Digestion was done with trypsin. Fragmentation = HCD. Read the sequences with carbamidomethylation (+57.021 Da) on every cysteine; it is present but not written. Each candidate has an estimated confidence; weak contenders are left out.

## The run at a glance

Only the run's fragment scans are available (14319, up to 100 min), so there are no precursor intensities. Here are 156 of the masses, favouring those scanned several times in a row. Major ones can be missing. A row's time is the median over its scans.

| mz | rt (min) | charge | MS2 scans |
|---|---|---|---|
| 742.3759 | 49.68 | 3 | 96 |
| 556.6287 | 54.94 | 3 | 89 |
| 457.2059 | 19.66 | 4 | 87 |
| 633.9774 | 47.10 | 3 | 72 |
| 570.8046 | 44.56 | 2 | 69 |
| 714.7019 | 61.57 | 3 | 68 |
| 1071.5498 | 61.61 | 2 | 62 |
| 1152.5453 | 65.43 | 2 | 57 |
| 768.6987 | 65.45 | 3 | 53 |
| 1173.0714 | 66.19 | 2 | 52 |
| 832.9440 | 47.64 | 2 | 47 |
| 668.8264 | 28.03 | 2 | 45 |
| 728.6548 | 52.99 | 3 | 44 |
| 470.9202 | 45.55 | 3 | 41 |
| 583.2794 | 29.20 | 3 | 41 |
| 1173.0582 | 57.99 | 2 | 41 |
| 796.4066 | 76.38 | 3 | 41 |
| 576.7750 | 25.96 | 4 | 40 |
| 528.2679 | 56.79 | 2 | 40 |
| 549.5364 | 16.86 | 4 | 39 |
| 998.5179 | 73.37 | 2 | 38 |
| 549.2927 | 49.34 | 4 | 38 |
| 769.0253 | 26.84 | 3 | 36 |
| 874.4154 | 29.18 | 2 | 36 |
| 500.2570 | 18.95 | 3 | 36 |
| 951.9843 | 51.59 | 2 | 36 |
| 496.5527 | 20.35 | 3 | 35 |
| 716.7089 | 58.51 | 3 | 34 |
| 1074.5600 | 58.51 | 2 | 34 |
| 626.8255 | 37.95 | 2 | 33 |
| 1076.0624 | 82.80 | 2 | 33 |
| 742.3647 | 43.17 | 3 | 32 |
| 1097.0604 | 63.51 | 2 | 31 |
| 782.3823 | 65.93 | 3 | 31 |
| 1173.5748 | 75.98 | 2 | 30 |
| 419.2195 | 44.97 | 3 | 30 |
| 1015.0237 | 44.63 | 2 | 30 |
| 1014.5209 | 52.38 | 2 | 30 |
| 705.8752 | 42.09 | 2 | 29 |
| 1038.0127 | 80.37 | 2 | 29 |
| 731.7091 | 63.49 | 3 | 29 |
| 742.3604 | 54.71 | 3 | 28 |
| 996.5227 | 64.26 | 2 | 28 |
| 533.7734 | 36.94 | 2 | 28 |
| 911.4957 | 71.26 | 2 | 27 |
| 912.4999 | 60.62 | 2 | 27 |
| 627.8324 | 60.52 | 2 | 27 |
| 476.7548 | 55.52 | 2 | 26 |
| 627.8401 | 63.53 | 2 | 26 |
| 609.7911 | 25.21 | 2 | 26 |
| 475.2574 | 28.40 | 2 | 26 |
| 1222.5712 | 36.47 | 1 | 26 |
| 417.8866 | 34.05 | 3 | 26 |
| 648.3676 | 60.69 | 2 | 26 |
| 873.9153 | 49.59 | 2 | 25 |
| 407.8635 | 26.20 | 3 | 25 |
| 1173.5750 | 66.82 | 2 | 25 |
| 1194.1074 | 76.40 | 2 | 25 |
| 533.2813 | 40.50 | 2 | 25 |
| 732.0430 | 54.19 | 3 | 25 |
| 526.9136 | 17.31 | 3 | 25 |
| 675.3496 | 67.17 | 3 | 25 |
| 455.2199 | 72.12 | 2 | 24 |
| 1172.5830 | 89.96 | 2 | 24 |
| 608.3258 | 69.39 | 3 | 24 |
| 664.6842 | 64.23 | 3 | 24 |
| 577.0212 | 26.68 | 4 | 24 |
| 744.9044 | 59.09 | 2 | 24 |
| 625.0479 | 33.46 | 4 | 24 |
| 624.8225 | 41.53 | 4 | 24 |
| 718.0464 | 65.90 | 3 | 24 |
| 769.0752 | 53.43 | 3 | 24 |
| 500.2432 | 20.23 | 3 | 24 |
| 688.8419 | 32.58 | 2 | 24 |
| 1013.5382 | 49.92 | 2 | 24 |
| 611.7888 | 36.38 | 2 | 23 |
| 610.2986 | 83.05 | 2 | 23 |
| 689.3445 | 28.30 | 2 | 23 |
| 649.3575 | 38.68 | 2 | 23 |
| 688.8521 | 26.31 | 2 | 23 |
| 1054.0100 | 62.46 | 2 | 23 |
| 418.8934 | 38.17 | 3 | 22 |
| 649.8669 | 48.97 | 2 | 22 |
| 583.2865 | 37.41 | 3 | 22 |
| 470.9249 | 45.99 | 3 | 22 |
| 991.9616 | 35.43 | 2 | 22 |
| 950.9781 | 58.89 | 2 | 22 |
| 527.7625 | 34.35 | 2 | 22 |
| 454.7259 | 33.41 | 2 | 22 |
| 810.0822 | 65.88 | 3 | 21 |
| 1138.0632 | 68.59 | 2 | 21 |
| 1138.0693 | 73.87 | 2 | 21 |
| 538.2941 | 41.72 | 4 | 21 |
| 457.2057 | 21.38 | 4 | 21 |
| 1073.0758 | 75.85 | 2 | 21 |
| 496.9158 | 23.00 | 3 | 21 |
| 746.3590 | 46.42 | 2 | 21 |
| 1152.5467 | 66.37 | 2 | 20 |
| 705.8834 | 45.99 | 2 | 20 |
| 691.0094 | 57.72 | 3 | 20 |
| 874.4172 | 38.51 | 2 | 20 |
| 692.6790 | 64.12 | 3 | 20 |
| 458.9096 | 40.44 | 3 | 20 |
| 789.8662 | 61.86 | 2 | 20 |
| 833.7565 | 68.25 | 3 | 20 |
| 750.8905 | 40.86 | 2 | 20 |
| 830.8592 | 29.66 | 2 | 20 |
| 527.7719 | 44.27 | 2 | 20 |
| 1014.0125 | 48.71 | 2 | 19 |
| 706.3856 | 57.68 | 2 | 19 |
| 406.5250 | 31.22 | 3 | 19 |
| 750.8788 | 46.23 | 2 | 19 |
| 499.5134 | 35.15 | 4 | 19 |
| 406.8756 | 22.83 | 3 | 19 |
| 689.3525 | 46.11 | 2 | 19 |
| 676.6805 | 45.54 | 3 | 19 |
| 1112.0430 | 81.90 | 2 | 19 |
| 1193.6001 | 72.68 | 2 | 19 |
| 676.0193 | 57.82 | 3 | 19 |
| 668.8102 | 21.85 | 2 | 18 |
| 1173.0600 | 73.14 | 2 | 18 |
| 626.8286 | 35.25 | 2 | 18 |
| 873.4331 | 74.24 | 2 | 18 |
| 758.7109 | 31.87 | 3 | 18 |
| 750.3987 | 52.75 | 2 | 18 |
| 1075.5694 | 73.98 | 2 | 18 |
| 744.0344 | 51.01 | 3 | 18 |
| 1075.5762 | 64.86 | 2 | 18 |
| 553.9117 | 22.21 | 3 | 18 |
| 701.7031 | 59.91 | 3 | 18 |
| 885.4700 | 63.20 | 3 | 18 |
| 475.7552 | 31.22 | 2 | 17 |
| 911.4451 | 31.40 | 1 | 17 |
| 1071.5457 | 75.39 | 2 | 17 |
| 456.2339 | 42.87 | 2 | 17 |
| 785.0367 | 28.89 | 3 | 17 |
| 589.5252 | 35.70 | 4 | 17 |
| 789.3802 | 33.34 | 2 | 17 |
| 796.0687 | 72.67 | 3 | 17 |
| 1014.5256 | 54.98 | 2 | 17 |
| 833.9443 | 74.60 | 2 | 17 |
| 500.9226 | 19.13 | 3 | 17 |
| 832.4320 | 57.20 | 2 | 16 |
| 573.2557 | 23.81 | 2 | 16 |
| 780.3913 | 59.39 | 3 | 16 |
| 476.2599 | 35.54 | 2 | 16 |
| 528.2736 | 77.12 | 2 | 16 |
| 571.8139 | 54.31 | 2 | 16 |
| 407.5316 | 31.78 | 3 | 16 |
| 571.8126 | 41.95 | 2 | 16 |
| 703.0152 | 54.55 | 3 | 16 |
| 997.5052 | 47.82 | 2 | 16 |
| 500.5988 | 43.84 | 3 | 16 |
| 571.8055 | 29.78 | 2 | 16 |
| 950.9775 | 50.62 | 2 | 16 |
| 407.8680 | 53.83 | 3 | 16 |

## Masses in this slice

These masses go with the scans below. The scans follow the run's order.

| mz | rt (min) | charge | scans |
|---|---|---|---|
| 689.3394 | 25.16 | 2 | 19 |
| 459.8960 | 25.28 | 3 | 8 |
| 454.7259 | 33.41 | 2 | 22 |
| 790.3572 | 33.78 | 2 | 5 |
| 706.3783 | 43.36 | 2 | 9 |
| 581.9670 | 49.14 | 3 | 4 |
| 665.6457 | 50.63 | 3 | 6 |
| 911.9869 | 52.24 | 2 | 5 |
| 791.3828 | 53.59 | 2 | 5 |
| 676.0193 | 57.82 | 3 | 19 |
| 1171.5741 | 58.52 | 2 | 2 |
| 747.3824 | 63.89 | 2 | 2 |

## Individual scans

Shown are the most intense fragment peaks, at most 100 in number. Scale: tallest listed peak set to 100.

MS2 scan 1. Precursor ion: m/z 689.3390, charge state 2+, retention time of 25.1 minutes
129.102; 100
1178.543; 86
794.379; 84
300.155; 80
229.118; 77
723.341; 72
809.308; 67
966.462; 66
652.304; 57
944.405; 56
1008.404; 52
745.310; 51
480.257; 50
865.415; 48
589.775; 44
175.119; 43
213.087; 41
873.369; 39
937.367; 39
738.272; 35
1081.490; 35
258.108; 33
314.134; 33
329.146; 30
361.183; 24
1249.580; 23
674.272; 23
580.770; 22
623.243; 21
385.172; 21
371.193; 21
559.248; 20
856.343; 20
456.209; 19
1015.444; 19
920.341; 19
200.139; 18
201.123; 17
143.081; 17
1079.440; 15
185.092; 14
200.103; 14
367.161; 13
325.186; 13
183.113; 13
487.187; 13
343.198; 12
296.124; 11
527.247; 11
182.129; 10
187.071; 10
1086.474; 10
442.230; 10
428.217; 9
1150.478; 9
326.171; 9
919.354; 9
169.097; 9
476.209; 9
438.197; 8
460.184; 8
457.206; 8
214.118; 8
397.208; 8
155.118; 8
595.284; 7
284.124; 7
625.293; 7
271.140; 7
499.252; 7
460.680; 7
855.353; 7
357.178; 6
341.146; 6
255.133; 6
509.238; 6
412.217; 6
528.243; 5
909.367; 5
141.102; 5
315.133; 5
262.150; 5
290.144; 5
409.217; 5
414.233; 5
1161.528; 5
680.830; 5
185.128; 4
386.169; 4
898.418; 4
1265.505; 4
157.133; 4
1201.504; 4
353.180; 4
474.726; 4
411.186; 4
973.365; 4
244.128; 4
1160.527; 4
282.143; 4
Likeliest peptide: KAPDTAAAGDAFSR (near certain)
Matched peaks: 175.12 [y1], 262.15 [y2], 409.22 [y3], 480.26 [y4], 595.28 [y5], 652.30 [y6], 723.34 [y7], 794.38 [y8], 865.42 [y9], 966.46 [y10], 1081.49 [y11], 1178.54 [y12], 589.78 [y12 2+], 1249.58 [y13], 625.29 [y13 2+], 200.14 [b2], 412.22 [b4], 898.42 [b10], 474.73 [y10-H2O 2+], 1160.53 [y12-H2O], 580.77 [y12-H2O 2+], 182.13 [b2-H2O], 183.11 [b2-NH3], 680.83 [parent-NH3 2+], 200.10 [internal-AAG], 214.12 [internal-AAA], 244.13 [internal-TAA], 271.14 [internal-AAAG], 284.12 [internal-APD], 296.12 [internal-PDT-H2O], 314.13 [internal-PDT], 385.17 [internal-APDT], 456.21 [internal-PDTAA], 527.25 [internal-PDTAAA], 1161.53 [y12-H2O isotope]

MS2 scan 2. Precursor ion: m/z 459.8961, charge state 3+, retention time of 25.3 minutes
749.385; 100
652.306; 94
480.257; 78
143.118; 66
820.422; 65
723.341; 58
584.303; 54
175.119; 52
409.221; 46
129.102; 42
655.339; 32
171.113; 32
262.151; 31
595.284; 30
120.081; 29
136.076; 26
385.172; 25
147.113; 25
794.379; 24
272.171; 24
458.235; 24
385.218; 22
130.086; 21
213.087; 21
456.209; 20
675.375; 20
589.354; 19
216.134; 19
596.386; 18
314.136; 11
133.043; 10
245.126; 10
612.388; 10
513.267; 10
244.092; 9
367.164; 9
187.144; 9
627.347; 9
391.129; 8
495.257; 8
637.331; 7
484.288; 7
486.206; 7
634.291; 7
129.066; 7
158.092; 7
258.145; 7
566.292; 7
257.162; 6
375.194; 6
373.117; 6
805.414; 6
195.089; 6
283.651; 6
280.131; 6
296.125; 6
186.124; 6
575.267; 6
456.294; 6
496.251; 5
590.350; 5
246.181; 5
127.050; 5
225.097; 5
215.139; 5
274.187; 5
Same neutral mass as scan 1, at another charge and at about the same time. Shared peaks include scan 1's y1, y2, y3, y4, y5, y6, y7 and y8.
Likeliest peptide: KAPDTAAAGDAFSR (near certain)
Matched peaks: 175.12 [y1], 262.15 [y2], 409.22 [y3], 480.26 [y4], 595.28 [y5], 652.31 [y6], 723.34 [y7], 794.38 [y8], 513.27 [b5], 584.30 [b6], 655.34 [b7], 158.09 [y1-NH3], 245.13 [y2-NH3], 634.29 [y6-H2O], 495.26 [b5-H2O], 566.29 [b6-H2O], 283.65 [b6-H2O 2+], 637.33 [b7-H2O], 627.35 [a7], 129.07 [internal-AG], 213.09 [internal-PD], 244.09 [internal-AGD], 296.13 [internal-PDT-H2O], 314.14 [internal-PDT], 385.17 [internal-APDT], 456.21 [internal-PDTAA], 120.08 [Imm-F]

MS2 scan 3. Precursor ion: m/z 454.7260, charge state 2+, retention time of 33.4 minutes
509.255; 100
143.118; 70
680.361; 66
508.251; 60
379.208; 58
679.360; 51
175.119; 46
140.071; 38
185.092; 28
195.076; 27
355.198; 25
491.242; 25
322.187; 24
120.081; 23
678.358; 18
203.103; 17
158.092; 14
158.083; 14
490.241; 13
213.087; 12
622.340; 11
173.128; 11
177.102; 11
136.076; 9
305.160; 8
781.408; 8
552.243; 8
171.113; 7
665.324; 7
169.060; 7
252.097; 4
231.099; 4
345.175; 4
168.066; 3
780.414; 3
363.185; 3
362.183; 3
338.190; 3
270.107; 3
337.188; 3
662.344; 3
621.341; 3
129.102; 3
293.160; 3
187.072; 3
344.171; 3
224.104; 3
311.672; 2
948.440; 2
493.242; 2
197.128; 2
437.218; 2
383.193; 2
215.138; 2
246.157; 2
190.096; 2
Likeliest peptide: ETGIEGFR (near certain)
Matched peaks: 175.12 [y1], 322.19 [y2], 379.21 [y3], 508.25 [y4], 621.34 [y5], 678.36 [y6], 231.10 [b2], 158.09 [y1-NH3], 305.16 [y2-NH3], 362.18 [y3-NH3], 490.24 [y4-H2O], 213.09 [b2-H2O], 270.11 [b3-H2O], 383.19 [b4-H2O], 203.10 [a2], 120.08 [Imm-F]

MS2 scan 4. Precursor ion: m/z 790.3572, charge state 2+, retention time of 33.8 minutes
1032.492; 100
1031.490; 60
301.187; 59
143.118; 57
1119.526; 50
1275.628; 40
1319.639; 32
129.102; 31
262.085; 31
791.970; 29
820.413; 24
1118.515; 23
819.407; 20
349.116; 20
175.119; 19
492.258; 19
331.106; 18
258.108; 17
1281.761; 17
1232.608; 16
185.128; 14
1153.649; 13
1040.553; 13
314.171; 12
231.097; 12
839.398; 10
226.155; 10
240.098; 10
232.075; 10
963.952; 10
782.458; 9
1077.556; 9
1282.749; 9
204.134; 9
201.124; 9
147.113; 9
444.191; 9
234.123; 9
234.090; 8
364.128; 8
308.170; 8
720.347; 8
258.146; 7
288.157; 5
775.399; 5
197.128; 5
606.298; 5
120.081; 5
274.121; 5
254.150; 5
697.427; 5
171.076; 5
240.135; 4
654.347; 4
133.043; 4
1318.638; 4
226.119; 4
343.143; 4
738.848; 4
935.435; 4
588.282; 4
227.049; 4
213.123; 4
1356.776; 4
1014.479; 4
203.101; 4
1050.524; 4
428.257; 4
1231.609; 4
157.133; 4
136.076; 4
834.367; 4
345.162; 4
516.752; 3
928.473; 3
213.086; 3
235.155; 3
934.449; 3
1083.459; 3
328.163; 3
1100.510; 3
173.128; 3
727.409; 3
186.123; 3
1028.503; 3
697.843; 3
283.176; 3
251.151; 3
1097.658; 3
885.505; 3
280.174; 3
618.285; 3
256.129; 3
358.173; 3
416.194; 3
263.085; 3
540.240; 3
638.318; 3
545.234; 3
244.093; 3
Likeliest peptide: TCSLSPDVNNPGYR (near certain)
Matched peaks: 175.12 [y1], 492.26 [y4], 606.30 [y5], 720.35 [y6], 819.41 [y7], 934.45 [y8], 1031.49 [y9], 1118.52 [y10], 1231.61 [y11], 1318.64 [y12], 262.09 [b2], 349.12 [b3], 1014.48 [y9-NH3], 1100.51 [y10-H2O], 331.11 [b3-H2O], 444.19 [b4-H2O], 234.09 [a2], 288.16 [internal-SLS], 328.16 [internal-VNN], 540.24 [internal-PDVNN], 133.04 [Imm-C(cam)], 136.08 [Imm-Y]

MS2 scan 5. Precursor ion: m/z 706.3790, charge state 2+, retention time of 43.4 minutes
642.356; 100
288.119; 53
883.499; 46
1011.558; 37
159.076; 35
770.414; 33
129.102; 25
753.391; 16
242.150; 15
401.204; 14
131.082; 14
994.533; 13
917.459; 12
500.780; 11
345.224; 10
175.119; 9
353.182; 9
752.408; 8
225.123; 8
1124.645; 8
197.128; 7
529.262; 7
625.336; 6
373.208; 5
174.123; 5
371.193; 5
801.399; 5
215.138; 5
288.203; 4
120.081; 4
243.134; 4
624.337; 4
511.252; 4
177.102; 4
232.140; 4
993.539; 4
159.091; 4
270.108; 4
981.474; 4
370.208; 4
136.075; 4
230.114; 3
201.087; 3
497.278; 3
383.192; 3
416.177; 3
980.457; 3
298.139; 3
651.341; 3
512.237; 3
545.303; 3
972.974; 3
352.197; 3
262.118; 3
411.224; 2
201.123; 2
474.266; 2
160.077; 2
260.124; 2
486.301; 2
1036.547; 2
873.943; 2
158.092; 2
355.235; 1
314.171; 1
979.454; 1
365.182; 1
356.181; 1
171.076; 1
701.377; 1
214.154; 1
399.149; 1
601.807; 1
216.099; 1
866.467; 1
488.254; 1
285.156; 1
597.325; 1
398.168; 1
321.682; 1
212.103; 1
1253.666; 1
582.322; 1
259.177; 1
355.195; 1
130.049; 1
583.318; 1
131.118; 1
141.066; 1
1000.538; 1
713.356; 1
Likeliest peptide: SAEIQLQPAELGR (near certain)
Matched peaks: 175.12 [y1], 232.14 [y2], 345.22 [y3], 474.27 [y4], 545.30 [y5], 321.68 [y6 2+], 883.50 [y8], 1011.56 [y9], 1124.65 [y10], 159.08 [b2], 288.12 [b3], 401.20 [b4], 529.26 [b5], 158.09 [y1-NH3], 625.34 [y6-NH3], 866.47 [y8-NH3], 993.54 [y9-H2O], 994.53 [y9-NH3], 497.28 [y9-H2O 2+], 141.07 [b2-H2O], 270.11 [b3-H2O], 383.19 [b4-H2O], 511.25 [b5-H2O], 512.24 [b5-NH3], 624.34 [b6-H2O], 131.08 [a2], 260.12 [a3], 373.21 [a4], 201.09 [internal-AE], 214.15 [internal-IQ-CO], 215.14 [internal-EI-CO], 225.12 [internal-EI-H2O], 242.15 [internal-IQ], 243.13 [internal-EI], 298.14 [internal-PAE], 314.17 [internal-AEI], 353.18 [internal-EIQ-H2O], 355.24 [internal-IQL], 370.21 [internal-QLQ], 371.19 [internal-EIQ], 411.22 [internal-PAEL]

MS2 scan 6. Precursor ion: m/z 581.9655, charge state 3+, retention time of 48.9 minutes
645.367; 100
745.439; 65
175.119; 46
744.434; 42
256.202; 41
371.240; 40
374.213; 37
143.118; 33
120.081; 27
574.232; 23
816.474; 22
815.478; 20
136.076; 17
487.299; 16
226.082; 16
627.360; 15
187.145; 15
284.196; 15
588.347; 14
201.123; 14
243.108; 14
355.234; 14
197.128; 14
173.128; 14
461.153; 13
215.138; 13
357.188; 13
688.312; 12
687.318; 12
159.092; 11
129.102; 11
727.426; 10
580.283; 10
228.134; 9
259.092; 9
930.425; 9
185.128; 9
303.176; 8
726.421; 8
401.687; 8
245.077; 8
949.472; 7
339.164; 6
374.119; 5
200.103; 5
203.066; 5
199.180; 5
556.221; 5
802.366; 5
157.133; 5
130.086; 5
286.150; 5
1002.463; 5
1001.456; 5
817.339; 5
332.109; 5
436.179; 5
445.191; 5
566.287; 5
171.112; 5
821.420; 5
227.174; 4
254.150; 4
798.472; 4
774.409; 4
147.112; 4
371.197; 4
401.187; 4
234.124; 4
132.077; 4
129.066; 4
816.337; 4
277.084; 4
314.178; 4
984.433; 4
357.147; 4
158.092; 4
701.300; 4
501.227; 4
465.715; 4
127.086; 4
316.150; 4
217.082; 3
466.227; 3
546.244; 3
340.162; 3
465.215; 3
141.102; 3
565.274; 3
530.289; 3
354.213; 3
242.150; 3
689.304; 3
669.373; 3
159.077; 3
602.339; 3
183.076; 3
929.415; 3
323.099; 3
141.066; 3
Likeliest peptide: ISDEELNQAVGTIAQR (near certain)
Matched peaks: 175.12 [y1], 303.18 [y2], 374.21 [y3], 487.30 [y4], 588.35 [y5], 645.37 [y6], 744.43 [y7], 815.48 [y8], 201.12 [b2], 316.15 [b3], 445.19 [b4], 574.23 [b5], 687.32 [b6], 929.42 [b8], 158.09 [y1-NH3], 286.15 [y2-NH3], 357.19 [y3-NH3], 627.36 [y6-H2O], 314.18 [y6-H2O 2+], 726.42 [y7-H2O], 556.22 [b5-H2O], 173.13 [a2], 228.13 [internal-AVG], 332.11 [internal-SDE], 374.12 [internal-DEE], 461.15 [internal-SDEE]

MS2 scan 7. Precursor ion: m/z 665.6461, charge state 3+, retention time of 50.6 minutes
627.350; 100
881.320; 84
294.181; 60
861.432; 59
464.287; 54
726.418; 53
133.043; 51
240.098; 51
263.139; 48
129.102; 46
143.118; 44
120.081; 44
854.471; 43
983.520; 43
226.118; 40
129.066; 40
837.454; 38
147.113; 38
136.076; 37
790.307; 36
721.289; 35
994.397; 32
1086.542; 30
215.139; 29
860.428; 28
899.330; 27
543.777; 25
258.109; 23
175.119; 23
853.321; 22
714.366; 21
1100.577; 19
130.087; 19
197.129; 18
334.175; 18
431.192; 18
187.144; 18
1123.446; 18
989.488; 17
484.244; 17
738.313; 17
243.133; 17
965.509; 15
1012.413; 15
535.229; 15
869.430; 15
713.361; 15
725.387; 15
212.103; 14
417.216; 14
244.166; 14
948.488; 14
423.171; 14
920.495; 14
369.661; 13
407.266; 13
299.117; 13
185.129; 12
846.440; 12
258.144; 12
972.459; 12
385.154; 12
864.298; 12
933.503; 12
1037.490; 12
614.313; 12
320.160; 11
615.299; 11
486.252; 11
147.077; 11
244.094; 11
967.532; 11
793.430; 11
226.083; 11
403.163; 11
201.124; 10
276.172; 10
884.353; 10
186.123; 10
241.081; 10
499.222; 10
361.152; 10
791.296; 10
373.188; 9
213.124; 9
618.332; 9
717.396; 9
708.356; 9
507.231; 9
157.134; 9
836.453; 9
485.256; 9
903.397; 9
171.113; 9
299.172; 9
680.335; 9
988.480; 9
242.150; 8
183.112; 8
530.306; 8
Likeliest peptide: EQGTHEGCIEQVYGLFK (near certain)
Matched peaks: 147.11 [y1], 294.18 [y2], 407.27 [y3], 464.29 [y4], 627.35 [y5], 726.42 [y6], 854.47 [y7], 983.52 [y8], 258.11 [b2], 899.33 [b8], 1012.41 [b9], 129.10 [y1-H2O], 130.09 [y1-NH3], 276.17 [y2-H2O], 837.45 [y7-NH3], 965.51 [y8-H2O], 240.10 [b2-H2O], 241.08 [b2-NH3], 535.23 [b5-H2O], 721.29 [b7-H2O], 361.15 [b7-H2O 2+], 881.32 [b8-H2O], 994.40 [b9-H2O], 1123.45 [b10-H2O], 143.12 [internal-GL-CO], 171.11 [internal-GL], 215.14 [internal-IE-CO], 243.13 [internal-IE], 263.14 [internal-VY], 320.16 [internal-VYG], 334.18 [internal-YGL], 385.15 [internal-CIE-H2O], 403.16 [internal-CIE], 120.08 [Imm-F], 133.04 [Imm-C(cam)], 136.08 [Imm-Y]

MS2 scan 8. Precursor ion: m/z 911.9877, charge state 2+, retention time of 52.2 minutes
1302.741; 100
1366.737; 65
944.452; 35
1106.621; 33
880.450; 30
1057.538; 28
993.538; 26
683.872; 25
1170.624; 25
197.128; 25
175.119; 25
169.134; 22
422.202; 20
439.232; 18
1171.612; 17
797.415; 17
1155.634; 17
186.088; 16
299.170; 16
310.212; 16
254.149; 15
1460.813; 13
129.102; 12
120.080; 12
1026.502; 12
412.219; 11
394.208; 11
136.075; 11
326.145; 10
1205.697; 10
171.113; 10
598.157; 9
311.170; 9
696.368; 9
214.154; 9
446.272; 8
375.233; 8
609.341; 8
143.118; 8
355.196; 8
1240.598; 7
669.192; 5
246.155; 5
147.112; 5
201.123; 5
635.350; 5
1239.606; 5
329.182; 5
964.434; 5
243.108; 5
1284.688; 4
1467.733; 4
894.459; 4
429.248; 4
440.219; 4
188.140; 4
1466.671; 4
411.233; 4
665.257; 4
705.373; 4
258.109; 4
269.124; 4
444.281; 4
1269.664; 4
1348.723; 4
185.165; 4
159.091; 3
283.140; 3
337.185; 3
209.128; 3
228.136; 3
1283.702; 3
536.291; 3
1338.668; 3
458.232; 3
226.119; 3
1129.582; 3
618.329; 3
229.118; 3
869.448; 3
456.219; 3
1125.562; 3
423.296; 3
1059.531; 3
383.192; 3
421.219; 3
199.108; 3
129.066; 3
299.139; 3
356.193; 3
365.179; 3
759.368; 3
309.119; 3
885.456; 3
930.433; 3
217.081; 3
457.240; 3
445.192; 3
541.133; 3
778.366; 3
Likeliest peptide: LGQGTPVLIM[+15.9949]TSYASLR (near certain)
Matched peaks: 175.12 [y1], 375.23 [y3], 446.27 [y4], 609.34 [y5], 696.37 [y6], 797.42 [y7], 944.45 [y8], 1057.54 [y9], 1170.62 [y10], 635.35 [y11 2+], 1366.74 [y12], 683.87 [y12 2+], 171.11 [b2], 299.17 [b3], 356.19 [b4], 457.24 [b5], 429.25 [y4-NH3], 880.45 [y8-CH4SO], 993.54 [y9-CH4SO], 1106.62 [y10-CH4SO], 1302.74 [y12-CH4SO], 1348.72 [y12-H2O], 1460.81 [y14-CH4SO], 439.23 [b5-H2O], 440.22 [b5-NH3], 143.12 [a2], 243.11 [internal-GQG], 310.21 [internal-PVL], 355.20 [internal-GTPV], 423.30 [internal-PVLI], 136.08 [Imm-Y]

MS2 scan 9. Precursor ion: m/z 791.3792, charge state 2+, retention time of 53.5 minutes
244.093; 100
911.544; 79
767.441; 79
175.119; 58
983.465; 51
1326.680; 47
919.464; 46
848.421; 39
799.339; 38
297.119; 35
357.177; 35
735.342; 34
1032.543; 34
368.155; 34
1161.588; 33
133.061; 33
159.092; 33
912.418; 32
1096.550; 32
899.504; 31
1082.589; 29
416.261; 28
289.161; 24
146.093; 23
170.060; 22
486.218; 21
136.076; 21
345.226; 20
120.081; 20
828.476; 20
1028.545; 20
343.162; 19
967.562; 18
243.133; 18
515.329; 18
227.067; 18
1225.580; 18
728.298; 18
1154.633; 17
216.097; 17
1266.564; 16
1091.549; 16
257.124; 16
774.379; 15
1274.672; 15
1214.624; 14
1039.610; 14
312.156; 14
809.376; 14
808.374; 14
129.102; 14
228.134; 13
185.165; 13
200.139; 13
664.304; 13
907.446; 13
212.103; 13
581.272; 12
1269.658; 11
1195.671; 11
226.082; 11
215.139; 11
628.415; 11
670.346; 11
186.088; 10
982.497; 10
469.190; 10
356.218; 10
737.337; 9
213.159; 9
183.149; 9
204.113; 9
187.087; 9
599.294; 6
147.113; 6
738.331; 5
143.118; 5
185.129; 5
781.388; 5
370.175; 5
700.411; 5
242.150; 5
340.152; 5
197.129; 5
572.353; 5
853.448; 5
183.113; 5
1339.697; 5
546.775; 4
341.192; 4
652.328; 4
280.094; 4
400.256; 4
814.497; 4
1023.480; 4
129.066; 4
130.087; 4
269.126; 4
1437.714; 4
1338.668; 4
Likeliest peptide: DQLELALAM[+15.9949]NYER (near certain)
Matched peaks: 175.12 [y1], 581.27 [y4], 728.30 [y5], 799.34 [y6], 912.42 [y7], 983.47 [y8], 1096.55 [y9], 1225.58 [y10], 1338.67 [y11], 244.09 [b2], 357.18 [b3], 486.22 [b4], 599.29 [b5], 670.35 [b6], 664.30 [y5-CH4SO], 735.34 [y6-CH4SO], 848.42 [y7-CH4SO], 919.46 [y8-CH4SO], 1032.54 [y9-CH4SO], 1161.59 [y10-CH4SO], 1274.67 [y11-CH4SO], 226.08 [b2-H2O], 227.07 [b2-NH3], 340.15 [b3-NH3], 469.19 [b4-NH3], 652.33 [b6-H2O], 216.10 [a2], 356.22 [internal-LEL], 136.08 [Imm-Y]

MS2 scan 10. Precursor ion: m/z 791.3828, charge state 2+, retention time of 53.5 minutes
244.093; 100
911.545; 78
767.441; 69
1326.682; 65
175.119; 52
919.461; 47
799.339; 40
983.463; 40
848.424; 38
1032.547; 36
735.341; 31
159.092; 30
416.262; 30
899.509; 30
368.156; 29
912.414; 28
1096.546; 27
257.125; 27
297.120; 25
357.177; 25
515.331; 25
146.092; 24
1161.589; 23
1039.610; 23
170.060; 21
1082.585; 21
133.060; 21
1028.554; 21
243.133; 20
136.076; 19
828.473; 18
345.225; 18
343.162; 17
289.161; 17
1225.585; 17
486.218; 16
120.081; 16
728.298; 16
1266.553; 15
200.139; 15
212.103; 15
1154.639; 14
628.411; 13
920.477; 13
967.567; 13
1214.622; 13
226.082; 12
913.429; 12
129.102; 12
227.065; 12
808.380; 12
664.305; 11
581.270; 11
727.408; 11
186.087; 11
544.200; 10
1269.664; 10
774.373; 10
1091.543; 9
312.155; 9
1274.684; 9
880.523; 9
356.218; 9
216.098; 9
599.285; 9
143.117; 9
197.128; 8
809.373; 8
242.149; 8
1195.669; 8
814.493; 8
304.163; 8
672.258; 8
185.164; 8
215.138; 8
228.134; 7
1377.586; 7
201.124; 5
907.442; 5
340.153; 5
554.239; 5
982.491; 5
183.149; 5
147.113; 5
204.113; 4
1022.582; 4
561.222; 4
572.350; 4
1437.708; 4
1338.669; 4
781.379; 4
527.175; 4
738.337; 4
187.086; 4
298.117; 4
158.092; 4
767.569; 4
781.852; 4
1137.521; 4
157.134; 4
The same precursor as scan 9 and at about the same time. Recurring here: that scan's y4, y5, y6, y7, y8, y9, y10 and y11.
Likeliest peptide: DQLELALAM[+15.9949]NYER (near certain)
Matched peaks: 175.12 [y1], 304.16 [y2], 581.27 [y4], 728.30 [y5], 799.34 [y6], 912.41 [y7], 983.46 [y8], 1096.55 [y9], 1225.59 [y10], 1338.67 [y11], 244.09 [b2], 357.18 [b3], 486.22 [b4], 158.09 [y1-NH3], 664.31 [y5-CH4SO], 735.34 [y6-CH4SO], 848.42 [y7-CH4SO], 919.46 [y8-CH4SO], 1032.55 [y9-CH4SO], 1161.59 [y10-CH4SO], 226.08 [b2-H2O], 227.07 [b2-NH3], 340.15 [b3-NH3], 216.10 [a2], 356.22 [internal-LEL], 136.08 [Imm-Y]

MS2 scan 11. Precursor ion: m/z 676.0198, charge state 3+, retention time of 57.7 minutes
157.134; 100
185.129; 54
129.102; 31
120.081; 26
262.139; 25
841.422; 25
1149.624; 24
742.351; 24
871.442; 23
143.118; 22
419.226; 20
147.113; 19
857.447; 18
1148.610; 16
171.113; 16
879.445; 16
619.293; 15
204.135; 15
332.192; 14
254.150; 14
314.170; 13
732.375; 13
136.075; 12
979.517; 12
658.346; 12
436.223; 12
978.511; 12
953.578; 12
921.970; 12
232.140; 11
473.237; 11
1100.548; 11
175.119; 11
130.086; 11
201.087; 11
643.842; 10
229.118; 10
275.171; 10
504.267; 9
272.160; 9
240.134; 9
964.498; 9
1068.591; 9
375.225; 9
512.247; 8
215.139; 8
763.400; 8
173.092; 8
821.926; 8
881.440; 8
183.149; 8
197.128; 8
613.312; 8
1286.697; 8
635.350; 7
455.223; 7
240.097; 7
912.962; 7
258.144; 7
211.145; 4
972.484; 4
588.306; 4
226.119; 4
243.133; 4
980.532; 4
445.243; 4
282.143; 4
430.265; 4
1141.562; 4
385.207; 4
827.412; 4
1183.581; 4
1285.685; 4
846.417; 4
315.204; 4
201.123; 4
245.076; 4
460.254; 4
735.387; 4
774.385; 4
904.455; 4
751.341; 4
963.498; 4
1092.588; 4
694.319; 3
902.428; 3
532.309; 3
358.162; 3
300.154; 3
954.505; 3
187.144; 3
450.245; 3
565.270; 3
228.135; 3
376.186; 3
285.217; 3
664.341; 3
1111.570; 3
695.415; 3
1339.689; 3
Likeliest peptide: ALEAVEQHGIVFIDEIDK (near certain)
Matched peaks: 147.11 [y1], 262.14 [y2], 375.23 [y3], 504.27 [y4], 619.29 [y5], 732.38 [y6], 879.45 [y7], 978.51 [y8], 1148.61 [y10], 1285.69 [y11], 185.13 [b2], 314.17 [b3], 385.21 [b4], 613.31 [b6], 129.10 [y1-H2O], 130.09 [y1-NH3], 912.96 [y16-NH3 2+], 157.13 [a2], 282.14 [internal-EAV-H2O], 300.15 [internal-EAV], 358.16 [internal-IDE], 376.19 [internal-FID], 120.08 [Imm-F], 979.52 [y8 isotope]

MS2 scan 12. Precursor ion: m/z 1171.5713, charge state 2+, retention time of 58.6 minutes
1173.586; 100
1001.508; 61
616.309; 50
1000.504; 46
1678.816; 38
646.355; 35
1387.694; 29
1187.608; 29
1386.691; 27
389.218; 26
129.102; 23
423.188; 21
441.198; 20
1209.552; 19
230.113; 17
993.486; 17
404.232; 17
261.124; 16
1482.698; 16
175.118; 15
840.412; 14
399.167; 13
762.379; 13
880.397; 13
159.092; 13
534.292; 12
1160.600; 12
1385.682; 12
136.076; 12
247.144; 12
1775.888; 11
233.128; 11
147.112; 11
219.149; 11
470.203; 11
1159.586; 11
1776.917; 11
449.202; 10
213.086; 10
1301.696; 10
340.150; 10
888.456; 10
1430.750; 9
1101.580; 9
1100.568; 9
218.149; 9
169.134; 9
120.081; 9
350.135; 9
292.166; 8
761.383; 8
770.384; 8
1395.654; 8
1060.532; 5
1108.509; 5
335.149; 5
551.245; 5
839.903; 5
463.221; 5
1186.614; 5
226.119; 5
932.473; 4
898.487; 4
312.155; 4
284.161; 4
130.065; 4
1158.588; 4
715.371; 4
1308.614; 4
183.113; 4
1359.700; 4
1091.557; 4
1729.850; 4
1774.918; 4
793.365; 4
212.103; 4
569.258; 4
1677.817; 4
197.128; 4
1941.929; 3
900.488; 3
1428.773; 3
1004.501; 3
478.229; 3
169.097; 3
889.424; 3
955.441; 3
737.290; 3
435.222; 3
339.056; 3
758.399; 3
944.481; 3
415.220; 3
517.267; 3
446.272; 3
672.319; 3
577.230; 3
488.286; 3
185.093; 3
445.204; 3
Likeliest peptide: [-17.0265]-QEVTQPYKPSTWAQVPDWAK (near certain)
Matched peaks: 147.11 [y1], 218.15 [y2], 404.23 [y3], 616.31 [y5], 715.37 [y6], 1100.57 [y9], 1385.68 [y12], 340.15 [b3], 441.20 [b4], 569.26 [b5], 129.10 [y1-H2O], 993.49 [y17-NH3 2+], 423.19 [b4-H2O], 551.25 [b5-H2O], 1482.70 [b13-NH3], 213.09 [a2], 312.16 [a3], 389.22 [internal-PYK], 399.17 [internal-PDW], 470.20 [internal-PDWA], 136.08 [Imm-Y], 159.09 [Imm-W], 1101.58 [y9 isotope]

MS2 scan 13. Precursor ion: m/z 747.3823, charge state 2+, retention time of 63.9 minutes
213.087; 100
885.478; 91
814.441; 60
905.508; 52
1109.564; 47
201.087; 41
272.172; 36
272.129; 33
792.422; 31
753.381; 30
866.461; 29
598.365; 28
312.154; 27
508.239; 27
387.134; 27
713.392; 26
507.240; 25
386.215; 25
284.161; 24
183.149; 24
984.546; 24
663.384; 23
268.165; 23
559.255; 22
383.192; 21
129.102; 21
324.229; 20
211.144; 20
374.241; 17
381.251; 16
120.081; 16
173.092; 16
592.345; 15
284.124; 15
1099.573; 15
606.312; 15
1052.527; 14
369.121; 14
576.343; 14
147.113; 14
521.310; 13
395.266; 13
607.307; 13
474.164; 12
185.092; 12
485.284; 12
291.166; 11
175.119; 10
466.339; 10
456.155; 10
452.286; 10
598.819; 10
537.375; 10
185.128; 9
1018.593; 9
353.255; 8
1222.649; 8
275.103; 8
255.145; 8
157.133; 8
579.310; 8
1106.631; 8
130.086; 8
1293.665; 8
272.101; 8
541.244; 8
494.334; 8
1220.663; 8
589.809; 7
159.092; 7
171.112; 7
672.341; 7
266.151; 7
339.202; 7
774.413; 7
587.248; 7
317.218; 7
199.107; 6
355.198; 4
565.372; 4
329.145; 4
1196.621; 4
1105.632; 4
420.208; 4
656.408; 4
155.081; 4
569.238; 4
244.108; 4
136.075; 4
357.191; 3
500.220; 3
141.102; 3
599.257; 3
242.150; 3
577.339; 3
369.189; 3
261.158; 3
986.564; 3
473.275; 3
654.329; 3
Likeliest peptide: AEALGWLFVSEGSK (toss-up) or AEALGWIFVSEGSK (toss-up)
I/L variants: identical fragment masses.
Matched peaks for the leading candidate: 147.11 [y1], 291.17 [y3], 420.21 [y4], 507.24 [y5], 606.31 [y6], 753.38 [y7], 866.46 [y8], 1052.53 [y9], 1109.56 [y10], 1222.65 [y11], 1293.67 [y12], 201.09 [b2], 272.13 [b3], 129.10 [y1-H2O], 130.09 [y1-NH3], 173.09 [a2], 242.15 [internal-ALG], 357.19 [internal-LGW], 120.08 [Imm-F], 159.09 [Imm-W]

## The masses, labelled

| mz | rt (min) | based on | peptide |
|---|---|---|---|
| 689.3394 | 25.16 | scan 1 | KAPDTAAAGDAFSR |
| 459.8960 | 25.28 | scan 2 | KAPDTAAAGDAFSR |
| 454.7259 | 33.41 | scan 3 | ETGIEGFR |
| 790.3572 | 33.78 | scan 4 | TCSLSPDVNNPGYR |
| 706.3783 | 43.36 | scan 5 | SAEIQLQPAELGR |
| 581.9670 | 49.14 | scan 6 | ISDEELNQAVGTIAQR |
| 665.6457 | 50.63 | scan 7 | EQGTHEGCIEQVYGLFK |
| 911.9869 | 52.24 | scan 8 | LGQGTPVLIM[+15.9949]TSYASLR |
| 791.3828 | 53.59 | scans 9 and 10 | DQLELALAM[+15.9949]NYER |
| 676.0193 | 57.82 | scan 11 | ALEAVEQHGIVFIDEIDK |
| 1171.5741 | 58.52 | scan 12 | [-17.0265]-QEVTQPYKPSTWAQVPDWAK |
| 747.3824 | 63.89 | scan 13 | AEALGWLFVSEGSK (I or L uncertain) |